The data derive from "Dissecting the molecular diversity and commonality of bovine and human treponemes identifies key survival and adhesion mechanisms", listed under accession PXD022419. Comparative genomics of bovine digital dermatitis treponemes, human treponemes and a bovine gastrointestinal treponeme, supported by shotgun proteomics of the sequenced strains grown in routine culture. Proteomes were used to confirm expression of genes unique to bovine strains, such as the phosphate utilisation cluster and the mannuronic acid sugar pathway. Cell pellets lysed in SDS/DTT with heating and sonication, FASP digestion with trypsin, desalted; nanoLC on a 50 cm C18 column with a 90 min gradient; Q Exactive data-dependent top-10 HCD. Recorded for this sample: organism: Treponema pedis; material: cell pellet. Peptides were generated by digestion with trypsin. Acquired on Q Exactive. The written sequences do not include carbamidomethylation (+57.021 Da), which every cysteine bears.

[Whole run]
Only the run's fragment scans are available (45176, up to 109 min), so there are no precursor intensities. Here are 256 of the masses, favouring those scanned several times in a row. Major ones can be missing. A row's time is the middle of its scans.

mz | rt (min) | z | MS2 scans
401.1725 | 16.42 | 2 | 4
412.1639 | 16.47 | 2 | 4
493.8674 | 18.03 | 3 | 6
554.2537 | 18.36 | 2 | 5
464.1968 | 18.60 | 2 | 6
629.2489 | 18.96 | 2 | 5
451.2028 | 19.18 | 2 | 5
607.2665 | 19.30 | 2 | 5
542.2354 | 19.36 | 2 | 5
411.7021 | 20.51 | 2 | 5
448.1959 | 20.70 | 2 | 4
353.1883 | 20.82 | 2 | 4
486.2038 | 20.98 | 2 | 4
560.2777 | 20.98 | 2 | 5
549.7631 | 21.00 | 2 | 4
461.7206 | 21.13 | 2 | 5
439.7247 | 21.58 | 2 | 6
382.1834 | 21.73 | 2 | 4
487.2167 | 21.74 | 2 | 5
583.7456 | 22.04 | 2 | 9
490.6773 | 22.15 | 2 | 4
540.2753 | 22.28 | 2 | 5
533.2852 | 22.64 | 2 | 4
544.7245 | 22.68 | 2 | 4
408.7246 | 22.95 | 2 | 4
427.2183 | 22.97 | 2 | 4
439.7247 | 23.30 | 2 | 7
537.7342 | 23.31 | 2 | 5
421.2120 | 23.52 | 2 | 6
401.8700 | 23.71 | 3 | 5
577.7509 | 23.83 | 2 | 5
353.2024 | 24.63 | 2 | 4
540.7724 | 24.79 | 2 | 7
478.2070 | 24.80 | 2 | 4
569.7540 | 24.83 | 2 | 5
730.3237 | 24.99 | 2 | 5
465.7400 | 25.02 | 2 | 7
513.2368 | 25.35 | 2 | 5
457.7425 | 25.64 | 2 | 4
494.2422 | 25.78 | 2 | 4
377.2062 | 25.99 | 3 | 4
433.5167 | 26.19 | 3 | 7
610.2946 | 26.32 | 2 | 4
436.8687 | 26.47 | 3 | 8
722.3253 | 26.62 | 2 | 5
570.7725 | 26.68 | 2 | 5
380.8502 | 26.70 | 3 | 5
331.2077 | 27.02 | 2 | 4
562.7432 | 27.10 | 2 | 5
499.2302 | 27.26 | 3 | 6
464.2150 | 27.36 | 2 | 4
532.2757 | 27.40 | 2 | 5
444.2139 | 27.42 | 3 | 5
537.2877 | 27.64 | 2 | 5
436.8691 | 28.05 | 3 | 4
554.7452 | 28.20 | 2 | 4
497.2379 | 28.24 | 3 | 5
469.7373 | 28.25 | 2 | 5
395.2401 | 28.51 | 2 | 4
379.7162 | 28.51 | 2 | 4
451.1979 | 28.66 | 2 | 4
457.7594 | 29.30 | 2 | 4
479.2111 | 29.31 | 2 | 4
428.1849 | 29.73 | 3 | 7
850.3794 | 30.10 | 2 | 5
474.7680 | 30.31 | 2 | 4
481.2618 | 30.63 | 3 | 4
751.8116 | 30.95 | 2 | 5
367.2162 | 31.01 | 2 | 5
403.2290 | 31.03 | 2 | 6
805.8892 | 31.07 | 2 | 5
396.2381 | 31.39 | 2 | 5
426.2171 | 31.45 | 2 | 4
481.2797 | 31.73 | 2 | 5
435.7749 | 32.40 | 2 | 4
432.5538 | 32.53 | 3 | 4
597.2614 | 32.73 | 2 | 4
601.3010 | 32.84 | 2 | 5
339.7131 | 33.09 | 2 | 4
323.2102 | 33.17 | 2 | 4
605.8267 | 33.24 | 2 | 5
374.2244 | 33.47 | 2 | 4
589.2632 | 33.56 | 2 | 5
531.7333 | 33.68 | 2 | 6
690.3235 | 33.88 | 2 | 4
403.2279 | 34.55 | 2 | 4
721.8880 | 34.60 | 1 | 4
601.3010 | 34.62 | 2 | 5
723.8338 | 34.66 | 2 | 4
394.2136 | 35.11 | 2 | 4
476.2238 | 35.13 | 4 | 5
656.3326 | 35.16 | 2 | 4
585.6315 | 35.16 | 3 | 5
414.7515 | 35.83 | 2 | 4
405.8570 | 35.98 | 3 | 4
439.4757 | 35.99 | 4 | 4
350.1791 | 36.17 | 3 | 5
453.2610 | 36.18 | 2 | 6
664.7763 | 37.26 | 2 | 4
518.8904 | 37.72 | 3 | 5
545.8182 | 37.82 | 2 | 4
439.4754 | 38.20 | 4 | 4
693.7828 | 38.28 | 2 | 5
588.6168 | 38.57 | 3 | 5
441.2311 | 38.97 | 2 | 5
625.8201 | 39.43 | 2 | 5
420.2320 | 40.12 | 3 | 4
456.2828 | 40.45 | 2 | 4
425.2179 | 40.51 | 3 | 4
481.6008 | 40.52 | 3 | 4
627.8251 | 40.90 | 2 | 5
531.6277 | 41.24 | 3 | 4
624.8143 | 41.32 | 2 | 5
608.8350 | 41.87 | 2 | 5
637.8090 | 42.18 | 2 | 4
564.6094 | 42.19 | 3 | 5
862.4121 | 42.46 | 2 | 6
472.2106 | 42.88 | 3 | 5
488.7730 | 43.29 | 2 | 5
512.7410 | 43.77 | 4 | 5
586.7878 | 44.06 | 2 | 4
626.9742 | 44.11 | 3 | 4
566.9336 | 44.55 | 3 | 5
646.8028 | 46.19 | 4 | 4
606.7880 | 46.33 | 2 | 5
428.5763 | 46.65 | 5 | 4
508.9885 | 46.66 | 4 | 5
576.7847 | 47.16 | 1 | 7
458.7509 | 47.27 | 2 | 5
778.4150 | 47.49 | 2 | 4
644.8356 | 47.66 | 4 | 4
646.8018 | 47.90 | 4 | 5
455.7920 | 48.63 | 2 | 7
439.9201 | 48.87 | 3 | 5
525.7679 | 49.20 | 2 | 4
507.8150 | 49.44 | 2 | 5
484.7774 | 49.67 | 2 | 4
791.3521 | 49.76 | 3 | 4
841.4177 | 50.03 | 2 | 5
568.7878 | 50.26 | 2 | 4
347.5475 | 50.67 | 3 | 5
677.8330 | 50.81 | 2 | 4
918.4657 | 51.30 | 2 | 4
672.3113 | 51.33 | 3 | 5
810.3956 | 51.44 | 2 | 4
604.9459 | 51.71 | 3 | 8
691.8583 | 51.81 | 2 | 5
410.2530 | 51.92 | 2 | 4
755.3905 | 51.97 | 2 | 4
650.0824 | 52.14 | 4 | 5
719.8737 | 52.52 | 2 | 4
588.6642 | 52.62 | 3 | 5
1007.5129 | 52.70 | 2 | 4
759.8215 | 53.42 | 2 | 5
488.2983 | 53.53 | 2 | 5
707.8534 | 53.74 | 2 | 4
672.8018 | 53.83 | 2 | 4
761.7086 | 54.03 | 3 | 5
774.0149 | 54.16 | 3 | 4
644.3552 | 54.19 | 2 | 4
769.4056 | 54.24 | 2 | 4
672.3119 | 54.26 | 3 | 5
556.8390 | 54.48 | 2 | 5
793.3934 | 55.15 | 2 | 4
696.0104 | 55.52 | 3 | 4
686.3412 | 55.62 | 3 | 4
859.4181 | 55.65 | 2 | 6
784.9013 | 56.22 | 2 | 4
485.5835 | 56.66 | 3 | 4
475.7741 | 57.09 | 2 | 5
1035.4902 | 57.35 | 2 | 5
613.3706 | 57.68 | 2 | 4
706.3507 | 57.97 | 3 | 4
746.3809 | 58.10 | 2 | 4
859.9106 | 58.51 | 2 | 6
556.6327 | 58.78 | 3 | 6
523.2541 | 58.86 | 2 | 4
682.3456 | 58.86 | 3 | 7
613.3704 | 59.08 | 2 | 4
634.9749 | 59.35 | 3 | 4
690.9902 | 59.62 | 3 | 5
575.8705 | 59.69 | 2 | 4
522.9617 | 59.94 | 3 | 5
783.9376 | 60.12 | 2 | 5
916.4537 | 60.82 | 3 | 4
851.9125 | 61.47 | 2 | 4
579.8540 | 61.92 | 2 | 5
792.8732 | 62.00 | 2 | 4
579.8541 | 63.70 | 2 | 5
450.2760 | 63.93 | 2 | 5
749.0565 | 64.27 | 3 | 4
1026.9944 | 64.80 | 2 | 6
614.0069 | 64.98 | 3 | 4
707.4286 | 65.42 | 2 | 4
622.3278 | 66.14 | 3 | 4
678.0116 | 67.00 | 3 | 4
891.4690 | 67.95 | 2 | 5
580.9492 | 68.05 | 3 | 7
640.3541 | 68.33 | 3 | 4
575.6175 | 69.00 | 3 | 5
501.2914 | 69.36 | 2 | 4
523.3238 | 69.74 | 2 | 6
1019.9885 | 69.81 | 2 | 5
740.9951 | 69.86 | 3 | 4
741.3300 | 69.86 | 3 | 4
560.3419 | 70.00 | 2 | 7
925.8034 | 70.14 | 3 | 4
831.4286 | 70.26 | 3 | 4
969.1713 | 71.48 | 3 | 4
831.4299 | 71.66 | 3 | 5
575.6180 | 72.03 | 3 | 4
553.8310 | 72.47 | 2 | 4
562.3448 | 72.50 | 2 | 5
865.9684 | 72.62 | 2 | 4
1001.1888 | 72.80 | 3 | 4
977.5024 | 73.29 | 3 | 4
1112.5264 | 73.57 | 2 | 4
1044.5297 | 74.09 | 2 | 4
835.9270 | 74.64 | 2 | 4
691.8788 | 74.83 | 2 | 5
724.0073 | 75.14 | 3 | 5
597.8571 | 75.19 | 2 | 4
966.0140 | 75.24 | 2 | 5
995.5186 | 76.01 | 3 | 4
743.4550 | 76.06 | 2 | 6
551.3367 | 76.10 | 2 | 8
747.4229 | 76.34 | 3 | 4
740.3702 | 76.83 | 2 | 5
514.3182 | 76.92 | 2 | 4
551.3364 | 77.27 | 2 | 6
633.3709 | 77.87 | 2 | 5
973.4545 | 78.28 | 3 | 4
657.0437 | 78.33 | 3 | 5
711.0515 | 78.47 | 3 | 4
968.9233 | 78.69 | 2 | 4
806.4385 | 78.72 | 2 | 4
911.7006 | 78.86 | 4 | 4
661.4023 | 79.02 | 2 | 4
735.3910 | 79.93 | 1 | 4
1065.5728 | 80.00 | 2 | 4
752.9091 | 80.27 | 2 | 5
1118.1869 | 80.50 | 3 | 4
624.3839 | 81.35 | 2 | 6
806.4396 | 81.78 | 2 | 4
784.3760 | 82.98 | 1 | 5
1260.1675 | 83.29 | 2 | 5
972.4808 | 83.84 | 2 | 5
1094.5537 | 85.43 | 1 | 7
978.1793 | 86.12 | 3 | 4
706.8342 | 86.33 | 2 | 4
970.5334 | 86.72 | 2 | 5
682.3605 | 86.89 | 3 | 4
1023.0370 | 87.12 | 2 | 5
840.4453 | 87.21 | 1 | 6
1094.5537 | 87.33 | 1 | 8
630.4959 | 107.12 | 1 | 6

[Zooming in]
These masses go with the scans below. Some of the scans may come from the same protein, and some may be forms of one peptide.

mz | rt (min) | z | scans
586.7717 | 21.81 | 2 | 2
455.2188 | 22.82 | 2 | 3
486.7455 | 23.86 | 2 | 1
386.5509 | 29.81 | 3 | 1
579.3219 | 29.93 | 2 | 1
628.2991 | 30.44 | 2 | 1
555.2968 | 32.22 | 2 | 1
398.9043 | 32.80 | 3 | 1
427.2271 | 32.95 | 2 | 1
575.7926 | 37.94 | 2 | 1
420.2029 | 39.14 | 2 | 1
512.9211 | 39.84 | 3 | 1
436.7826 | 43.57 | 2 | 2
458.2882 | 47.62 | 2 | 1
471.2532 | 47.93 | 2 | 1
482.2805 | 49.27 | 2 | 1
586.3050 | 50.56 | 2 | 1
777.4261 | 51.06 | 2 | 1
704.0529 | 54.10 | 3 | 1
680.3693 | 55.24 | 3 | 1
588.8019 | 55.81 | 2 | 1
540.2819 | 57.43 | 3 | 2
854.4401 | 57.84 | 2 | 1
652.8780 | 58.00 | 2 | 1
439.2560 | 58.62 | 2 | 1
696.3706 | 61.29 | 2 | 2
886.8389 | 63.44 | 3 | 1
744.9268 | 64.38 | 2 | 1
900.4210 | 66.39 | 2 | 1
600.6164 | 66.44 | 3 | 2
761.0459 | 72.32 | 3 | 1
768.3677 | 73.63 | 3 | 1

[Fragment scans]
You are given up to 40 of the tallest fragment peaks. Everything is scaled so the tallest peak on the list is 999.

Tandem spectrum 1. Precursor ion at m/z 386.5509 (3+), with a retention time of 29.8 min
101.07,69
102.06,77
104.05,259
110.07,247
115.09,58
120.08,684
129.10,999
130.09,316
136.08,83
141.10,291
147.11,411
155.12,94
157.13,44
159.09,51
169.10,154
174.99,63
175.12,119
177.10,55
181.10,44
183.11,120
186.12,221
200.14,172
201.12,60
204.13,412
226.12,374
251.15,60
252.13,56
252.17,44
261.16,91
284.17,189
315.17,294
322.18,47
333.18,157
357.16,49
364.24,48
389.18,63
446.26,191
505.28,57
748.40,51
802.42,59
First choice: NIKPQMLEGK
Certainty: very high, 99%
Source protein: 2,3-bisphosphoglycerate-dependent phosphoglycerate mutase (gpmA, S6A5A8, Treponema pedis)
Annotation: y1-18 at 129.10 | y2 at 204.13 | y1 at 147.11 | y1-17 at 130.09 | y3-18 at 315.17 | imm. M at 104.05 | y2-18 at 186.12 | y4 at 446.26 | a2 at 200.14 | y3 at 333.18 | imm. E at 102.06 | imm. Q at 101.07 | y7 at 802.42 | int(PQM) at 357.16

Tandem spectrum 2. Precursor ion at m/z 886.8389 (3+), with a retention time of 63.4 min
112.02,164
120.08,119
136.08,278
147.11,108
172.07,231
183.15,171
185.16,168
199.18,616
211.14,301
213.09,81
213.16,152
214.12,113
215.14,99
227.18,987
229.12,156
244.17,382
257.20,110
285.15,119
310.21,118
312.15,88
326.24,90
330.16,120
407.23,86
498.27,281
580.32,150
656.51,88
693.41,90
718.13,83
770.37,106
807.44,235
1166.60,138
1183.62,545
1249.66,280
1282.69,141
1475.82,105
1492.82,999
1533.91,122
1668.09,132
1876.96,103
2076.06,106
First choice: LLVETIGNVNLPIVYNVNIGHAAPK
Certainty: high, 90%
Source protein: LD-carboxypeptidase (TPE_1744, S6A0J7, Treponema pedis)
Annotation: y14 at 1492.82 | b2 at 227.18 | a2 at 199.18 | y11 at 1183.62 | y2 at 244.17 | int(LP) at 211.14 | imm. Y at 136.08 | y8 at 807.44 | int(GN) at 172.07 | int(LP-28) at 183.15 | int(LV-28) at 185.16 | int(VE) at 229.12 | int(LV) at 213.16 | y6 at 580.32 | y12 at 1282.69 | y11-17 at 1166.60 | int(VET) at 330.16 | int(IGN) at 285.15 | int(PIV) at 310.21 | int(NV) at 214.12 | y1 at 147.11 | y14-17 at 1475.82 | int(TI) at 215.14 | b3 at 326.24 | y7 at 693.41 | int(VET-18) at 312.15

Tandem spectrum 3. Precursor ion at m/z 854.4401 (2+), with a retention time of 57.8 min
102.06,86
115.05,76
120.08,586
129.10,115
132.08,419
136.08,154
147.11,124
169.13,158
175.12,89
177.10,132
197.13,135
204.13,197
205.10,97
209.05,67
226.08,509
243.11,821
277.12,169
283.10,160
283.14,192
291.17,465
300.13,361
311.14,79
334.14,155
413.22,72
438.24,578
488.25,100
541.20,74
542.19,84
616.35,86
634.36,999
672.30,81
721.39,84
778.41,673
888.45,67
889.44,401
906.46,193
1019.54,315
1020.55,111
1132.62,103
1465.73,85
First choice: NQGFELLQGSPVFSGK
Certainty: very high, 99%
Source protein: LD-carboxypeptidase (TPE_1744, S6A0J7, Treponema pedis)
Annotation: y6 at 634.36 | b2 at 243.11 | y8 at 778.41 | imm. F at 120.08 | y4 at 438.24 | b2-17 at 226.08 | y3 at 291.17 | y9-17 at 889.44 | b3 at 300.13 | y2 at 204.13 | y9 at 906.46 | int(FE) at 277.12 | b3-17 at 283.10 | int(PV-28) at 169.13 | int(GFE) at 334.14 | int(PV) at 197.13 | int(GF-28) at 177.10 | y1 at 147.11 | y1-18 at 129.10 | int(PVFSG) at 488.25 | int(GF) at 205.10 | y6-18 at 616.35 | imm. E at 102.06 | y7 at 721.39 | b6-17 at 672.30 | y9-18 at 888.45

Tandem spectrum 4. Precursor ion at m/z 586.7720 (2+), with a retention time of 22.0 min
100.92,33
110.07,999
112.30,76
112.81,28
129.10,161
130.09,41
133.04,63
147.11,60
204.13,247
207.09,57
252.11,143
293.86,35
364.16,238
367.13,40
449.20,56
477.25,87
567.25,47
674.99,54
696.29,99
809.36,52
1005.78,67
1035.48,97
First choice: HNDTVELCGK
Certainty: very high, 99%
Source protein: LD-carboxypeptidase (TPE_1744, S6A0J7, Treponema pedis)
Annotation: imm. H at 110.07 | y2 at 204.13 | y3 at 364.16 | y1-18 at 129.10 | b2 at 252.11 | b6 at 696.29 | y9 at 1035.48 | y4 at 477.25 | imm. C(cam) at 133.04 | y1 at 147.11 | b7 at 809.36 | b5 at 567.25 | y1-17 at 130.09 | b3 at 367.13

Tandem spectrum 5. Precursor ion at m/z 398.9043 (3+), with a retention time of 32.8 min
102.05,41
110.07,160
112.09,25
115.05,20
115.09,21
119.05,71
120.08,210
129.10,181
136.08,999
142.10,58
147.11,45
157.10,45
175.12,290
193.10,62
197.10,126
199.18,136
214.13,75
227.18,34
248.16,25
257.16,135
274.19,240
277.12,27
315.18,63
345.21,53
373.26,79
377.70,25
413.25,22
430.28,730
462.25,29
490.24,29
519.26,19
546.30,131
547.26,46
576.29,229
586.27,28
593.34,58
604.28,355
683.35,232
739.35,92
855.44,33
First choice: ILITAHGNSLR
Certainty: very high, 99%
Source protein: 2,3-bisphosphoglycerate-dependent phosphoglycerate mutase (gpmA, S6A5A8, Treponema pedis)
Annotation: y1 at 175.12 | y6 at 683.35 | imm. H at 110.07 | a2 at 199.18 | y5 at 546.30 | b2 at 227.18 | y8 at 855.44 | imm. R-17 at 112.09 | y7^2 at 377.70
Further peaks fit a co-eluting peptide: GRFEGGYGVVR (3+, m/z 399.54): b2 at 214.13 | y2 at 274.19 | y3 at 373.26 | y4 at 430.28 | b4 at 490.24 | b5 at 547.26 | y5 at 593.34 | b6 at 604.28

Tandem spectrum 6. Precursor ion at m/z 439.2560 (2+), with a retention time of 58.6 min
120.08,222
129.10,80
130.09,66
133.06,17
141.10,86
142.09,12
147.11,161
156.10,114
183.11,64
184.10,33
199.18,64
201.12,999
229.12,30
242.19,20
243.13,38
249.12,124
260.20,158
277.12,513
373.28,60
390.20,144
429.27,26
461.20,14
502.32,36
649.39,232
First choice: DIFEIIK
Certainty: moderate, 70%
Not ruled out: DIFEILK - very low, 20%
Source protein: Iron-containing alcohol dehydrogenase (TPE_0507, S5ZY94, Treponema pedis)
Annotation, taking the likeliest candidate: a2 at 201.12 | int(FE) at 277.12 | y5 at 649.39 | imm. F at 120.08 | y1 at 147.11 | y2 at 260.20 | int(IFE) at 390.20 | int(FE-28) at 249.12 | y1-18 at 129.10 | y1-17 at 130.09 | y3 at 373.28 | int(EI) at 243.13 | y4 at 502.32 | b2 at 229.12 | y2-18 at 242.19

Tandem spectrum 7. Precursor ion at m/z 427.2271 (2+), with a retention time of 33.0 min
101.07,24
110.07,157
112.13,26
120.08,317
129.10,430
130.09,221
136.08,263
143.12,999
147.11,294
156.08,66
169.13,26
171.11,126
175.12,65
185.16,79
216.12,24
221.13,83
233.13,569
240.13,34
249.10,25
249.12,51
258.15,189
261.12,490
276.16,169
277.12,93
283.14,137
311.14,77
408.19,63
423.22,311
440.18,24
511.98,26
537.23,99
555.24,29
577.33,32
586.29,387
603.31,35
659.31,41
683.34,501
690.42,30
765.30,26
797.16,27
First choice: AVPYFEK
Certainty: very high, 99%
Source protein: 2,3-bisphosphoglycerate-dependent phosphoglycerate mutase (gpmA, S6A5A8, Treponema pedis)
Annotation: a2 at 143.12 | int(PY-28) at 233.13 | y5 at 683.34 | int(PY) at 261.12 | y1-18 at 129.10 | y4 at 586.29 | imm. F at 120.08 | y3 at 423.22 | y1 at 147.11 | imm. Y at 136.08 | y1-17 at 130.09 | y2-18 at 258.15 | y2 at 276.16 | int(YF-28) at 283.14 | b2 at 171.11 | int(PYFE) at 537.23 | int(FE) at 277.12 | int(YF) at 311.14 | int(PYF) at 408.19 | int(FE-28) at 249.12 | int(YFE) at 440.18

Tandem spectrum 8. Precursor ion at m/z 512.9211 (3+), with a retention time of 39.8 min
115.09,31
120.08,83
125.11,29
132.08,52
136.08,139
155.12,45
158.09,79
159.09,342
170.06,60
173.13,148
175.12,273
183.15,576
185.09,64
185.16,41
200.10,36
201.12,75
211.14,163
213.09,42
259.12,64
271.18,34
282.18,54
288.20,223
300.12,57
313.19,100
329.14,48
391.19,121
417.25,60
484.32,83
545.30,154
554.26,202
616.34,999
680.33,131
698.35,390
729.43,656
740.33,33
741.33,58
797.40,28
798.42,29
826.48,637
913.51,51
First choice: EIRPSDVWYSER
Certainty: high, 90%
Source protein: LD-carboxypeptidase (TPE_1744, S6A0J7, Treponema pedis)
Annotation: b6 at 698.35 | imm. W at 159.09 | y1 at 175.12 | y4 at 554.26 | imm. Y at 136.08 | b6-18 at 680.33 | y3 at 391.19 | y1-17 at 158.09 | int(PSD) at 300.12 | y5 at 740.33 | b7 at 797.40
Further peaks fit a co-eluting peptide: LSPLAQELR (2+, m/z 513.80): b2 at 201.12 | y2 at 288.20 | y3 at 417.25 | y4 at 545.30 | y5 at 616.34 | y6 at 729.43 | y7 at 826.48 | y8 at 913.51

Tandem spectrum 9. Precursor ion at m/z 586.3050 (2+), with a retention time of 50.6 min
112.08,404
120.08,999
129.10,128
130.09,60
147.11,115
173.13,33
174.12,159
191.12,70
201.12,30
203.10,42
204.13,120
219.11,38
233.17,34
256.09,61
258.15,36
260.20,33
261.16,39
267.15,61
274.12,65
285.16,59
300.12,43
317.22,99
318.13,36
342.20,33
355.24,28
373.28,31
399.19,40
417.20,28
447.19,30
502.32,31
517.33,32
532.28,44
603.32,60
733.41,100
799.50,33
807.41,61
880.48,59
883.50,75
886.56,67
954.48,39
First choice: GSFFSETVLGK
Certainty: very high, 99%
Source protein: Iron-containing alcohol dehydrogenase (TPE_0507, S5ZY94, Treponema pedis)
Annotation: imm. F at 120.08 | y1-18 at 129.10 | y2 at 204.13 | y1 at 147.11 | y7 at 733.41 | y3 at 317.22 | b3-18 at 274.12 | y1-17 at 130.09 | y8 at 880.48 | int(SET-18) at 300.12 | int(SET) at 318.13 | int(TV-28) at 173.13 | y5 at 517.33 | int(TV) at 201.12 | int(SETV) at 417.20
Further peaks fit a co-eluting peptide: AFFGFAGSVNR (2+, m/z 586.80): b2 at 219.11 | y5 at 532.28 | y6 at 603.32 | y8 at 807.41 | y9 at 954.48

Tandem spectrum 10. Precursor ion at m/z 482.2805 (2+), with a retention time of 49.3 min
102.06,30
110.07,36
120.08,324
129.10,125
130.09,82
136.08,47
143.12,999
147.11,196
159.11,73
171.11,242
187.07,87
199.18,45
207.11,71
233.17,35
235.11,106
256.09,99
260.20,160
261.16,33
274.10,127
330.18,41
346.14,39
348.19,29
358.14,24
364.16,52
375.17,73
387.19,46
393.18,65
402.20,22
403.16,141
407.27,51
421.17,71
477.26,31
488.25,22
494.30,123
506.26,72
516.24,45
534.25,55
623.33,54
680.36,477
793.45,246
First choice: GLLGESFIK
Certainty: very high, 99%
Source protein: LD-carboxypeptidase (TPE_1744, S6A0J7, Treponema pedis)
Annotation: a2 at 143.12 | y6 at 680.36 | imm. F at 120.08 | y7 at 793.45 | b2 at 171.11 | y1 at 147.11 | y2 at 260.20 | int(GES) at 274.10 | y1-18 at 129.10 | y4 at 494.30 | int(SF) at 235.11 | int(GES-18) at 256.09 | int(GE) at 187.07 | y1-17 at 130.09 | int(GESF) at 421.17 | int(SF-28) at 207.11 | y5 at 623.33 | y3 at 407.27 | int(SFI-18) at 330.18 | int(FI-28) at 233.17 | int(FI) at 261.16 | imm. E at 102.06 | int(SFI) at 348.19

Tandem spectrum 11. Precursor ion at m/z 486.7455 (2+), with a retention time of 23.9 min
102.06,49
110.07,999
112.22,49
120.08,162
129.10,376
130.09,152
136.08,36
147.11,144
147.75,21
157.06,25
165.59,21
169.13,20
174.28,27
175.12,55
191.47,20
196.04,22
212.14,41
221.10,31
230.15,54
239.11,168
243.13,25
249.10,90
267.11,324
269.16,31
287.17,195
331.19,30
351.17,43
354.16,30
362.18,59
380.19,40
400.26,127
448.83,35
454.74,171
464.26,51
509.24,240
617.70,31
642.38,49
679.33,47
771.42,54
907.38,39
First choice: HELEIGM(ox)K
Certainty: very high, 99%
Source protein: LD-carboxypeptidase (TPE_1744, S6A0J7, Treponema pedis)
Annotation: imm. H at 110.07 | y1-18 at 129.10 | b2 at 267.11 | b4 at 509.24 | y3-64 at 287.17 | parent-64^2 at 454.74 | a2 at 239.11 | y1-17 at 130.09 | y1 at 147.11 | y4-64 at 400.26 | b2-18 at 249.10 | b3-18 at 362.18 | y7-64 at 771.42 | y2-64 at 230.15 | y4 at 464.26 | y6-64 at 642.38 | imm. E at 102.06 | b6 at 679.33 | y3 at 351.17 | b3 at 380.19 | int(EL) at 243.13

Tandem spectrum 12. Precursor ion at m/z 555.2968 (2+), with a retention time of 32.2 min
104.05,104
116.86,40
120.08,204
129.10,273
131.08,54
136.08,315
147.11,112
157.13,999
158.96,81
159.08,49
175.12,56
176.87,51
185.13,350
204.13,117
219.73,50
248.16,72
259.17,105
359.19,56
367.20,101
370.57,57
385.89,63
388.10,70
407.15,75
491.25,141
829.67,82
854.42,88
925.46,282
First choice: AIASLYNETK
Certainty: very high, 99%
Source protein: Iron-containing alcohol dehydrogenase (TPE_0507, S5ZY94, Treponema pedis)
Annotation: a2 at 157.13 | b2 at 185.13 | imm. Y at 136.08 | y8 at 925.46 | y1-18 at 129.10 | y4 at 491.25 | y1 at 147.11 | y7 at 854.42 | y2 at 248.16 | y3-18 at 359.19 | int(AS-28) at 131.08 | int(AS) at 159.08

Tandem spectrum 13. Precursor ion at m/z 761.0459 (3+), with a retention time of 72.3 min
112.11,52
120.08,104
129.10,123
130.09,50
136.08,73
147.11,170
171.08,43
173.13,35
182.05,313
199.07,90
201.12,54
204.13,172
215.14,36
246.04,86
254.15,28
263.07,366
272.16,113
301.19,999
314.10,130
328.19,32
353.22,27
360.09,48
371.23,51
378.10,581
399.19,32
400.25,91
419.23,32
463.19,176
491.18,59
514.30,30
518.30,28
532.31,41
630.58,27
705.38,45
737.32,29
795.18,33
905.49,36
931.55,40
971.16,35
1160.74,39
First choice: no reliable match
Some peaks fit a peptide that may have been co-isolated: DM(ox)DIVFLSALVPGK (2+, m/z 760.91): y1 at 147.11 | y2 at 204.13 | b2 at 263.07 | y3 at 301.19 | b3 at 378.10 | y4 at 400.25 | b4 at 491.18 | b6 at 737.32

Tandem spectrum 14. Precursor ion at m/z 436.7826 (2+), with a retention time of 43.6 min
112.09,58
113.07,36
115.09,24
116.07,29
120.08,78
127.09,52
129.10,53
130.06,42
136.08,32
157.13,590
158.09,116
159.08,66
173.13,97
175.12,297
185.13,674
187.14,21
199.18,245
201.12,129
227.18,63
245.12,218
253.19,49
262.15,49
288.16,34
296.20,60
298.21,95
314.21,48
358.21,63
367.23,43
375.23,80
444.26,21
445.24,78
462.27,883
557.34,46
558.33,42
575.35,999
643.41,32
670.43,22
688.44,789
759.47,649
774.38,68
First choice: IAIISLSR
Certainty: moderate, 70%
Not ruled out: LAIISLSR - very low, 25%
Source protein: LD-carboxypeptidase (TPE_1744, S6A0J7, Treponema pedis)
Annotation, taking the likeliest candidate: y5 at 575.35 | y4 at 462.27 | y6 at 688.44 | b2 at 185.13 | y7 at 759.47 | a2 at 157.13 | y1 at 175.12 | int(II-28) at 199.18 | y2-17 at 245.12 | int(IS) at 201.12 | y1-17 at 158.09 | int(IS-28) at 173.13 | b3 at 298.21 | y3 at 375.23 | y4-17 at 445.24 | int(II) at 227.18 | y3-17 at 358.21 | int(IIS-18) at 296.20 | imm. R-17 at 112.09 | y2 at 262.15 | int(IIS) at 314.21 | y5-18 at 557.34 | int(SLS) at 288.16 | y6-18 at 670.43 | y4-18 at 444.26

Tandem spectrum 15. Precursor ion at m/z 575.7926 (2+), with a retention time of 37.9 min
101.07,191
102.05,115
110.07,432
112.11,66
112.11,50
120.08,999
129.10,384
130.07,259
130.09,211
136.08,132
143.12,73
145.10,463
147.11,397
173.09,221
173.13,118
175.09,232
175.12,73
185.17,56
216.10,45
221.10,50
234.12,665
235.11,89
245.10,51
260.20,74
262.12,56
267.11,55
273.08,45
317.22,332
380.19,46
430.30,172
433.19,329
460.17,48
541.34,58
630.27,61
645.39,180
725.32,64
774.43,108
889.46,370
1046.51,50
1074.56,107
First choice: NFDESQIGIK
Certainty: very high, 99%
Source protein: LD-carboxypeptidase (TPE_1744, S6A0J7, Treponema pedis)
Annotation: imm. F at 120.08 | a2 at 234.12 | y1 at 147.11 | y1-18 at 129.10 | y8 at 889.46 | y3 at 317.22 | y1-17 at 130.09 | imm. Q at 101.07 | y6 at 645.39 | y4 at 430.30 | imm. E at 102.05 | y7 at 774.43 | y2 at 260.20 | y5-17 at 541.34 | b2 at 262.12 | b2-17 at 245.10 | int(DESQ) at 460.17 | int(SQ) at 216.10

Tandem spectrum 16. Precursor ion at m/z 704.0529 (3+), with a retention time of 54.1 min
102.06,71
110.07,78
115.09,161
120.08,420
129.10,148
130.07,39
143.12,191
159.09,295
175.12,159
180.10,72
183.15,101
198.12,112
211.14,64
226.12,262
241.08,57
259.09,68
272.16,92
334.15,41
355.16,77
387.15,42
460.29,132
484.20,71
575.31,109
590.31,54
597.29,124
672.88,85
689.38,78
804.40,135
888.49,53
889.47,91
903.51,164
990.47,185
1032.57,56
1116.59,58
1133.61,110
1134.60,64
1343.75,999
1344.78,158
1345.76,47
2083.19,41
First choice: GIPQEELPLTESLKDTIAR
Certainty: high, 90%
Source protein: 2,3-bisphosphoglycerate-dependent phosphoglycerate mutase (gpmA, S6A5A8, Treponema pedis)
Annotation: y12 at 1343.75 | a2 at 143.12 | y8 at 903.51 | y1 at 175.12 | y4 at 460.29 | int(PQEEL) at 597.29 | y10 at 1133.61 | y5 at 575.31 | int(PQE) at 355.16 | imm. E at 102.06 | int(PQEE) at 484.20 | y10-17 at 1116.59 | y9 at 1032.57 | int(QEE) at 387.15

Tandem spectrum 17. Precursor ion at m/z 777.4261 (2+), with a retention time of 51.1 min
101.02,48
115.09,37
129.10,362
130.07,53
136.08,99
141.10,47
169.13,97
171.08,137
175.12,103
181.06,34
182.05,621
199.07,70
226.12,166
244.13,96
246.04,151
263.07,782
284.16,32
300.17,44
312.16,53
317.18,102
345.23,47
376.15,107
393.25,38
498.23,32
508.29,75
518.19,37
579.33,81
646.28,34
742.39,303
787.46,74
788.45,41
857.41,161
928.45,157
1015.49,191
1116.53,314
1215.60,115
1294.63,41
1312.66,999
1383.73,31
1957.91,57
First choice: GIPQEELPLTESLK
Certainty: low, 60%
Source protein: 2,3-bisphosphoglycerate-dependent phosphoglycerate mutase (gpmA, S6A5A8, Treponema pedis), if the peptide is right
Annotation: y1-18 at 129.10 | y7 at 787.46 | b12 at 1294.63 | y12 at 1383.73
Further peaks fit a co-eluting peptide: DM(ox)IWTDDKPVTSADYAYGIR (3+, m/z 778.37): y1 at 175.12 | b2 at 263.07 | y3 at 345.23 | b3 at 376.15 | y4 at 508.29 | y5 at 579.33 | y6 at 742.39 | y7 at 857.41 | y8 at 928.45 | y9 at 1015.49 | y10 at 1116.53 | y11 at 1215.60 | y12 at 1312.66

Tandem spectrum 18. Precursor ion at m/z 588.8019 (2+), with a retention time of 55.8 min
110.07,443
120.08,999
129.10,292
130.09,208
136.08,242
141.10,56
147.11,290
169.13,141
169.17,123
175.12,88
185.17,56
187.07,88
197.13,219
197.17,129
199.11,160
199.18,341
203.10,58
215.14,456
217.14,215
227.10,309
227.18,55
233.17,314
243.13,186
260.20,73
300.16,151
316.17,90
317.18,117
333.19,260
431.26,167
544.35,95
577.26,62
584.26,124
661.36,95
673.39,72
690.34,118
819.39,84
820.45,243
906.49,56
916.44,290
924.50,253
First choice: LFPEIEDWK
Certainty: very high, 99%
Source protein: LD-carboxypeptidase (TPE_1744, S6A0J7, Treponema pedis)
Annotation: imm. F at 120.08 | a2 at 233.17 | y1-18 at 129.10 | y1 at 147.11 | y7 at 916.44 | y2 at 333.19 | y1-17 at 130.09 | int(PEIED) at 584.26 | y5 at 690.34 | y2-17 at 316.17 | y6 at 819.39 | y4 at 577.26
Further peaks fit a co-eluting peptide: EIIFEIGGGIK (2+, m/z 588.34): b2 at 243.13 | y2 at 260.20 | y5 at 431.26 | y6 at 544.35 | y7 at 673.39 | y8 at 820.45

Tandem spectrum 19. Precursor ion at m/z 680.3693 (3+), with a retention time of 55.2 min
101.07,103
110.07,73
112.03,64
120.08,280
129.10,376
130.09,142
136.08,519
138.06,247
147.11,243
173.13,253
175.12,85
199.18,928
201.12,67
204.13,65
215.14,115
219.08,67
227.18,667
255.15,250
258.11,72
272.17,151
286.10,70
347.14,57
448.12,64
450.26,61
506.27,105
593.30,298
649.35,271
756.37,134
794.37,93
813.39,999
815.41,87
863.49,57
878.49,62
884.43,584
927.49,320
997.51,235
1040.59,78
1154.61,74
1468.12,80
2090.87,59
First choice: ILLLESSEEFTKPELYK
Certainty: high, 90%
Source protein: LD-carboxypeptidase (TPE_1744, S6A0J7, Treponema pedis)
Annotation: a2 at 199.18 | b2 at 227.18 | imm. Y at 136.08 | y1-18 at 129.10 | imm. F at 120.08 | y5 at 649.35 | y1 at 147.11 | y1-17 at 130.09 | y9 at 1154.61 | y7 at 878.49

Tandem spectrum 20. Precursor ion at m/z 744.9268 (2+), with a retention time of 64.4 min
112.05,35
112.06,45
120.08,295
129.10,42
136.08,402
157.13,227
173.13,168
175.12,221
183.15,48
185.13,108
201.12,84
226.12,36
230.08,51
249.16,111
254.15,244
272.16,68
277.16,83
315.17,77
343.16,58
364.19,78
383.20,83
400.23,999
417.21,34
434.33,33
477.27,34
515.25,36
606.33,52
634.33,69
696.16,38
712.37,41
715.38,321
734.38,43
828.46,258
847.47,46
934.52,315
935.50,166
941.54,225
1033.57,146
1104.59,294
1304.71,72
First choice: AISIYLLSLDPQR
Certainty: very high, 99%
Source protein: Iron-containing alcohol dehydrogenase (TPE_0507, S5ZY94, Treponema pedis)
Annotation: y3 at 400.23 | imm. Y at 136.08 | y6 at 715.38 | y9 at 1104.59 | y7 at 828.46 | b3-18 at 254.15 | a2 at 157.13 | y8 at 941.54 | y1 at 175.12 | int(IS-28) at 173.13 | int(IY-28) at 249.16 | b2 at 185.13 | int(IS) at 201.12 | y3-17 at 383.20 | int(IY) at 277.16 | y11 at 1304.71 | b3 at 272.16 | y4 at 515.25 | int(PQ) at 226.12

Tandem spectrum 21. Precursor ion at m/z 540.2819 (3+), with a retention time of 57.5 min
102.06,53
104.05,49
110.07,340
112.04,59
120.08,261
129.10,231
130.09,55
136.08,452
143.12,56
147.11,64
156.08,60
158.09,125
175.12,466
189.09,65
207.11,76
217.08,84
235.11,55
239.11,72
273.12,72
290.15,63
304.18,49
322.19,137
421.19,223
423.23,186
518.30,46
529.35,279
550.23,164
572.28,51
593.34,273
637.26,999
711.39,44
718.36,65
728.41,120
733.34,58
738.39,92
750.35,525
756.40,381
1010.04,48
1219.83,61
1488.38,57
First choice: AIHTLGYILSEMDR
Certainty: very high, 99%
Source protein: 2,3-bisphosphoglycerate-dependent phosphoglycerate mutase (gpmA, S6A5A8, Treponema pedis)
Annotation: y5 at 637.26 | y6 at 750.35 | y1 at 175.12 | imm. Y at 136.08 | b7 at 756.40 | imm. H at 110.07 | b6 at 593.34 | y3 at 421.19 | b4 at 423.23 | y4 at 550.23 | b3 at 322.19 | y1-17 at 158.09 | a7 at 728.41 | b7-18 at 738.39 | int(SE) at 217.08 | y2-17 at 273.12 | int(HT) at 239.11 | int(SE-28) at 189.09 | y2 at 290.15 | imm. E at 102.06 | b3-18 at 304.18 | imm. M at 104.05

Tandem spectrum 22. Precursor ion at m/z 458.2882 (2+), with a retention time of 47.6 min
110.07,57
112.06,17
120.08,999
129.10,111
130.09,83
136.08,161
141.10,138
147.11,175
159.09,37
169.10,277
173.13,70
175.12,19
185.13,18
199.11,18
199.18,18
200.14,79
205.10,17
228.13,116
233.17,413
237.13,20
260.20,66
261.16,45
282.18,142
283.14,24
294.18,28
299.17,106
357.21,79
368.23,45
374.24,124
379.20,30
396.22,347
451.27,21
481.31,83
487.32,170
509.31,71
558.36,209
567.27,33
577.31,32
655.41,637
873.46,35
First choice: LFPAINIK
Certainty: low, 50%
Not ruled out: IFPAINIK - low, 50%
Source protein: Transcription termination factor Rho (rho, A0AA87NL78, Treponema medium)
Annotation, taking the likeliest candidate: imm. F at 120.08 | y6 at 655.41 | a2 at 233.17 | int(PAIN) at 396.22 | int(PA) at 169.10 | y5 at 558.36 | y1 at 147.11 | y4 at 487.32 | int(PAI) at 282.18 | int(PA-28) at 141.10 | y3 at 374.24 | int(IN) at 228.13 | y1-18 at 129.10 | int(AIN) at 299.17 | y1-17 at 130.09 | int(IN-28) at 200.14 | y3-17 at 357.21 | int(PAINI) at 509.31 | y2 at 260.20 | b2 at 261.16 | int(AI) at 185.13

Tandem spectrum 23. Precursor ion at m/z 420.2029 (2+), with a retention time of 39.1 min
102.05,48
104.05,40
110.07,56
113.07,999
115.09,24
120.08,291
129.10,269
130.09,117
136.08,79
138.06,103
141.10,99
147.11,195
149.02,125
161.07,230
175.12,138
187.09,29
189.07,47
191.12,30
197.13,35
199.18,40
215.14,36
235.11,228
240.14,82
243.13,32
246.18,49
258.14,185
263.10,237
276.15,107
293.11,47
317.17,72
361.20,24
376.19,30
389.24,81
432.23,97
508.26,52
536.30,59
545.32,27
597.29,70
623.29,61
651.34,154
First choice: GMDFLEK
Certainty: very high, 99%
Source protein: LD-carboxypeptidase (TPE_1744, S6A0J7, Treponema pedis)
Annotation: imm. F at 120.08 | y1-18 at 129.10 | a2 at 161.07 | y1 at 147.11 | y2-18 at 258.14 | y5 at 651.34 | y1-17 at 130.09 | y2 at 276.15 | y3 at 389.24 | y4 at 536.30 | imm. E at 102.05 | b2 at 189.07 | imm. M at 104.05 | int(DFL) at 376.19

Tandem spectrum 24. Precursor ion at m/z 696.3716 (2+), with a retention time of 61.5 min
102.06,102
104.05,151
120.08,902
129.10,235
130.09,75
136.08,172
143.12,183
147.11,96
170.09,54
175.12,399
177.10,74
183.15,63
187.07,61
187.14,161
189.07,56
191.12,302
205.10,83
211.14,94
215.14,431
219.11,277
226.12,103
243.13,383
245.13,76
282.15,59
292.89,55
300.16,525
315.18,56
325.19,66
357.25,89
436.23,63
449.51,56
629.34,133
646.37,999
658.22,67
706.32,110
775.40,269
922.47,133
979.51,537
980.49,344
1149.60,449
First choice: IEGLGFEPLFNR
Certainty: very high, 99%
Source protein: Penicillin-binding protein (TPE_0168, S6A7T8, Treponema pedis)
Annotation: y5 at 646.37 | imm. F at 120.08 | y8 at 979.51 | b3 at 300.16 | y10 at 1149.60 | a2 at 215.14 | y1 at 175.12 | b2 at 243.13 | y6 at 775.40 | y7 at 922.47 | y5-17 at 629.34 | imm. E at 102.06 | int(PL) at 211.14 | int(GF) at 205.10 | int(GF-28) at 177.10 | int(PL-28) at 183.15 | y3 at 436.23 | int(EG) at 187.07 | b3-18 at 282.15

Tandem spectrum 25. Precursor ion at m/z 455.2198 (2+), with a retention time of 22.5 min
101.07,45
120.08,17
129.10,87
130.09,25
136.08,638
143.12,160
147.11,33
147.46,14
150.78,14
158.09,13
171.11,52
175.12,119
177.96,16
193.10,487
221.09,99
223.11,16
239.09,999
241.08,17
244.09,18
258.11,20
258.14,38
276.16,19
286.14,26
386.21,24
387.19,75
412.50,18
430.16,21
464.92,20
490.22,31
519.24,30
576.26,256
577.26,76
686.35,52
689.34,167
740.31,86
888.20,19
First choice: GYLGDQEK
Certainty: very high, 99%
Source protein: 2,3-bisphosphoglycerate-dependent phosphoglycerate mutase (gpmA, S6A5A8, Treponema pedis)
Annotation: imm. Y at 136.08 | a2 at 193.10 | y5 at 576.26 | y6 at 689.34 | int(LG-28) at 143.12 | b2 at 221.09 | y1-18 at 129.10 | y3-17 at 387.19 | int(LG) at 171.11 | imm. Q at 101.07 | y2-18 at 258.14 | y1 at 147.11 | y4 at 519.24 | int(LGD) at 286.14 | y1-17 at 130.09 | y3-18 at 386.21 | int(GDQE) at 430.16 | int(QE) at 258.11 | y2 at 276.16 | int(DQ) at 244.09

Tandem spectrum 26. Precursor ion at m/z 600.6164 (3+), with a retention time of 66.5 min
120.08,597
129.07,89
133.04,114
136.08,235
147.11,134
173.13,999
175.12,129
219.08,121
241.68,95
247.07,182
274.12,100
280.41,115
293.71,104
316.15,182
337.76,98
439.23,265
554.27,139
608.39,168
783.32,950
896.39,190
First choice: SIDMILCAIGGDDTYR
Certainty: high, 90%
Source protein: LD-carboxypeptidase (TPE_1744, S6A0J7, Treponema pedis)
Annotation: a2 at 173.13 | y7 at 783.32 | y3 at 439.23 | imm. Y at 136.08 | int(DM) at 247.07 | b3 at 316.15 | y4 at 554.27 | y1 at 175.12 | int(DM-28) at 219.08 | imm. C(cam) at 133.04 | int(LC) at 274.12

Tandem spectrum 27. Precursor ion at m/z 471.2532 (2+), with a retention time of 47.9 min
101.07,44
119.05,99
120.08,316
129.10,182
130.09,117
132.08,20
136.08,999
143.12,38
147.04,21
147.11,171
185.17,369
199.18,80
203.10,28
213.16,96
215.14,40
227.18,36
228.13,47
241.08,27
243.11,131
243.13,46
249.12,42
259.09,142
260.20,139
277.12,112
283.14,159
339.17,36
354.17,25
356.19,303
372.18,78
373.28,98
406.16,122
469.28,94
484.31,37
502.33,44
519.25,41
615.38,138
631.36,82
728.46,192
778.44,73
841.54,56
First choice: YFEELLK
Certainty: very high, 99%
Source protein: LD-carboxypeptidase (TPE_1744, S6A0J7, Treponema pedis)
Annotation: imm. Y at 136.08 | imm. F at 120.08 | y1-18 at 129.10 | y1 at 147.11 | a2 at 283.14 | int(EE) at 259.09 | y2 at 260.20 | int(FEE) at 406.16 | y1-17 at 130.09 | int(FE) at 277.12 | y3 at 373.28 | y5 at 631.36 | int(LL-28) at 199.18 | int(EEL) at 372.18 | y6 at 778.44 | int(EL) at 243.13 | y4 at 502.33 | int(FE-28) at 249.12 | int(FEEL) at 519.25 | int(EL-28) at 215.14 | y4-18 at 484.31 | int(LL) at 227.18 | int(EE-18) at 241.08 | int(EEL-18) at 354.17

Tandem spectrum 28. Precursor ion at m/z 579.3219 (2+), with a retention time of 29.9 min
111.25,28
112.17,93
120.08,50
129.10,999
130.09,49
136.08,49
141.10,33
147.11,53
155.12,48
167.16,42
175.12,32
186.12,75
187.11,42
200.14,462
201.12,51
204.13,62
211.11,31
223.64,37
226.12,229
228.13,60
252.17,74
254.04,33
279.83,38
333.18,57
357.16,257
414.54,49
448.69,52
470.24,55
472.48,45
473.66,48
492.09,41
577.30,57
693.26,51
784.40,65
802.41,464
The same neutral mass as scan 1, at another charge and at about the same time. Recurring here: scan 1's y1, y2, y3 and y7.
First choice: NIKPQMLEGK
Certainty: very high, 99%
Source protein: 2,3-bisphosphoglycerate-dependent phosphoglycerate mutase (gpmA, S6A5A8, Treponema pedis)
Annotation: y1-18 at 129.10 | y7 at 802.41 | a2 at 200.14 | int(PQM) at 357.16 | y2-18 at 186.12 | y7-18 at 784.40 | y2 at 204.13 | b2 at 228.13 | y5 at 577.30 | y3 at 333.18 | int(PQML) at 470.24 | y1 at 147.11 | y1-17 at 130.09 | y2-17 at 187.11 | b2-17 at 211.11

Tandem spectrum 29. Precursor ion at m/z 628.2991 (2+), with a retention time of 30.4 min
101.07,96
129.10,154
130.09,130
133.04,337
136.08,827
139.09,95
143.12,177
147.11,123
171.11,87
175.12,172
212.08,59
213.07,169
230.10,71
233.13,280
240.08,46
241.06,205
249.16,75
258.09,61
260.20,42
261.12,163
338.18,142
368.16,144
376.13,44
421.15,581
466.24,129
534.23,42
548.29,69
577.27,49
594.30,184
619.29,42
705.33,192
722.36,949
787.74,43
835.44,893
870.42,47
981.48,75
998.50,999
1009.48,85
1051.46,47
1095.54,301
First choice: CPYLQQQYR
Certainty: very high, 99%
Source protein: 2,3-bisphosphoglycerate-dependent phosphoglycerate mutase (gpmA, S6A5A8, Treponema pedis)
Annotation: y7 at 998.50 | y5 at 722.36 | y6 at 835.44 | imm. Y at 136.08 | b3 at 421.15 | a1 at 133.04 | int(PY-28) at 233.13 | y5-17 at 705.33 | y4 at 594.30 | y1 at 175.12 | int(PY) at 261.12 | y2 at 338.18 | y3 at 466.24 | imm. Q at 101.07 | y7-17 at 981.48 | a2 at 230.10 | y8^2 at 548.29 | b2 at 258.09 | y4-17 at 577.27 | b2-18 at 240.08 | b4 at 534.23 | parent-18^2 at 619.29

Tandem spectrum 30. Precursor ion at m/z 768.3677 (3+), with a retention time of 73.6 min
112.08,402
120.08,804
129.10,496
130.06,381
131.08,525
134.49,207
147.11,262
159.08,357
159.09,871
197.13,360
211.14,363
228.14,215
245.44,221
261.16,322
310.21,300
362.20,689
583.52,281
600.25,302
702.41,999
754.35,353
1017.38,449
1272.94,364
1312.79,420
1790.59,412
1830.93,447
First choice: no confident match

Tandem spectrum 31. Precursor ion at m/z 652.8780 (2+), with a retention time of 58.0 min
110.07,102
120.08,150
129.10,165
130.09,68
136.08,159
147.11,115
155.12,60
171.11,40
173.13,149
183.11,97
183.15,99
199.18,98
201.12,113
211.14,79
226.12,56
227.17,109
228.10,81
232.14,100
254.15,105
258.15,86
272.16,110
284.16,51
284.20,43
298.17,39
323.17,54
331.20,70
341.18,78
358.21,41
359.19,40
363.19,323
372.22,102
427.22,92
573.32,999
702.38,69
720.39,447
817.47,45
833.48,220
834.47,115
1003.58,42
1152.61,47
First choice: KETIVYVEPVK
Certainty: high, 90%
Source protein: SPOR domain-containing protein (FUT82_03105, A0AAE6IRM6, Treponema phagedenis)
Annotation: b7 at 833.48 | y1-18 at 129.10 | imm. Y at 136.08 | y1 at 147.11 | b2 at 258.15 | b3-18 at 341.18 | a3 at 331.20 | y1-17 at 130.09 | b3 at 359.19

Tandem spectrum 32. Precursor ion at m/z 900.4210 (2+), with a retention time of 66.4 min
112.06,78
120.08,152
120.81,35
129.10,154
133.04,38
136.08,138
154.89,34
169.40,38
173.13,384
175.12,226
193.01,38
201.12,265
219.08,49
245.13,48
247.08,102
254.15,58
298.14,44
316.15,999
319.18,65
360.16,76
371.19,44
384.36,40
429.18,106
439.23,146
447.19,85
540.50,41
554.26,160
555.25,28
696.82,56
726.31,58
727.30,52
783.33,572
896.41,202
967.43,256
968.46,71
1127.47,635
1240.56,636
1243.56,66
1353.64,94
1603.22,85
Same neutral mass as scan 26, in a different charge state and at about the same time. Recurring here: that scan's b3, y1, y3, y4 and y7.
First choice: SIDMILCAIGGDDTYR
Certainty: very high, 99%
Source protein: LD-carboxypeptidase (TPE_1744, S6A0J7, Treponema pedis)
Annotation: b3 at 316.15 | y11 at 1240.56 | y10 at 1127.47 | y7 at 783.33 | a2 at 173.13 | b2 at 201.12 | y1 at 175.12 | y8 at 896.41 | y4 at 554.26 | y3 at 439.23 | imm. Y at 136.08 | b4-18 at 429.18 | int(DM) at 247.08 | y12 at 1353.64 | b4 at 447.19 | int(IDM) at 360.16 | y6 at 726.31 | int(DM-28) at 219.08 | int(MI) at 245.13 | b3-18 at 298.14 | imm. C(cam) at 133.04

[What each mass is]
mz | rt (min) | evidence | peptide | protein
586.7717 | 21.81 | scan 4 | HNDTVELCGK | LD-carboxypeptidase (S6A0J7)
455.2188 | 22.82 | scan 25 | GYLGDQEK | gpmA
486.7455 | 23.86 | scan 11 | HELEIGM(ox)K | LD-carboxypeptidase (S6A0J7)
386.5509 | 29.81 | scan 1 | NIKPQMLEGK | gpmA
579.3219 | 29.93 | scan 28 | NIKPQMLEGK | gpmA
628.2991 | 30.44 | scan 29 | CPYLQQQYR | gpmA
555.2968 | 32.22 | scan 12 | AIASLYNETK | Iron-containing alcohol dehydrogenase (S5ZY94)
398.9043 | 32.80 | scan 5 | ILITAHGNSLR | gpmA
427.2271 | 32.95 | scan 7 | AVPYFEK | gpmA
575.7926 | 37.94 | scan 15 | NFDESQIGIK | LD-carboxypeptidase (S6A0J7)
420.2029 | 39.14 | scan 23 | GMDFLEK | LD-carboxypeptidase (S6A0J7)
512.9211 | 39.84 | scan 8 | EIRPSDVWYSER | LD-carboxypeptidase (S6A0J7)
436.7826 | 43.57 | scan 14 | IAIISLSR (I or L uncertain) | LD-carboxypeptidase (S6A0J7)
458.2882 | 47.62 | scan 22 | LFPAINIK (I or L uncertain) | rho
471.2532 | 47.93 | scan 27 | YFEELLK | LD-carboxypeptidase (S6A0J7)
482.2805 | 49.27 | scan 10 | GLLGESFIK | LD-carboxypeptidase (S6A0J7)
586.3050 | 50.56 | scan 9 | GSFFSETVLGK | Iron-containing alcohol dehydrogenase (S5ZY94)
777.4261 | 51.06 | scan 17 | GIPQEELPLTESLK (uncertain) | gpmA, if the peptide is right
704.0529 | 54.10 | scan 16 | GIPQEELPLTESLKDTIAR | gpmA
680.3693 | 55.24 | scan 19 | ILLLESSEEFTKPELYK | LD-carboxypeptidase (S6A0J7)
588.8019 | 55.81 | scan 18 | LFPEIEDWK | LD-carboxypeptidase (S6A0J7)
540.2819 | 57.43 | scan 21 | AIHTLGYILSEMDR | gpmA
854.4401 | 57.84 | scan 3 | NQGFELLQGSPVFSGK | LD-carboxypeptidase (S6A0J7)
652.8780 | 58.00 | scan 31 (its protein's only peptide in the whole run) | KETIVYVEPVK | SPOR domain-containing protein (A0AAE6IRM6) (rests on one peptide)
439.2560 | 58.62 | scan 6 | DIFEIIK (I or L uncertain) | Iron-containing alcohol dehydrogenase (S5ZY94)
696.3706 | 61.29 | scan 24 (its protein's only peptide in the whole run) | IEGLGFEPLFNR | Penicillin-binding protein (S6A7T8) (rests on one peptide)
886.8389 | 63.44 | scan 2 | LLVETIGNVNLPIVYNVNIGHAAPK | LD-carboxypeptidase (S6A0J7)
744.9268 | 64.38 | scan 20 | AISIYLLSLDPQR | Iron-containing alcohol dehydrogenase (S5ZY94)
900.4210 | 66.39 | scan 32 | SIDMILCAIGGDDTYR | LD-carboxypeptidase (S6A0J7)
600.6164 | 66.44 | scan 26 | SIDMILCAIGGDDTYR | LD-carboxypeptidase (S6A0J7)
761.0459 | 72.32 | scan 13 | unknown | -
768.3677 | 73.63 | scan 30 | unknown | -

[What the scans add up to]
- Scans 1, 5, 7, 16, 21, 25, 28 and 29: 7 peptides of 2,3-bisphosphoglycerate-dependent phosphoglycerate mutase (gpmA, S6A5A8, Treponema pedis). These scans cover residues 60-73, 130-174, 176-186 and 225-232 of its 247 residues. Scan 17 may belong here too.
- Scans 2, 3, 4, 8, 10, 11, 14, 15, 18, 19, 23, 26, 27 and 32: 13 peptides of LD-carboxypeptidase (TPE_1744, S6A0J7, Treponema pedis). These scans cover residues 5-29, 47-53, 70-85, 151-157, 163-174, 176-185, 191-206, 224-233, 236-244, 247-263 and 298-322 of its 343 residues.
- Scans 6, 9, 12 and 20: 4 peptides of Iron-containing alcohol dehydrogenase (TPE_0507, S5ZY94, Treponema pedis). These scans cover residues 105-114, 207-230 and 374-380 of its 383 residues.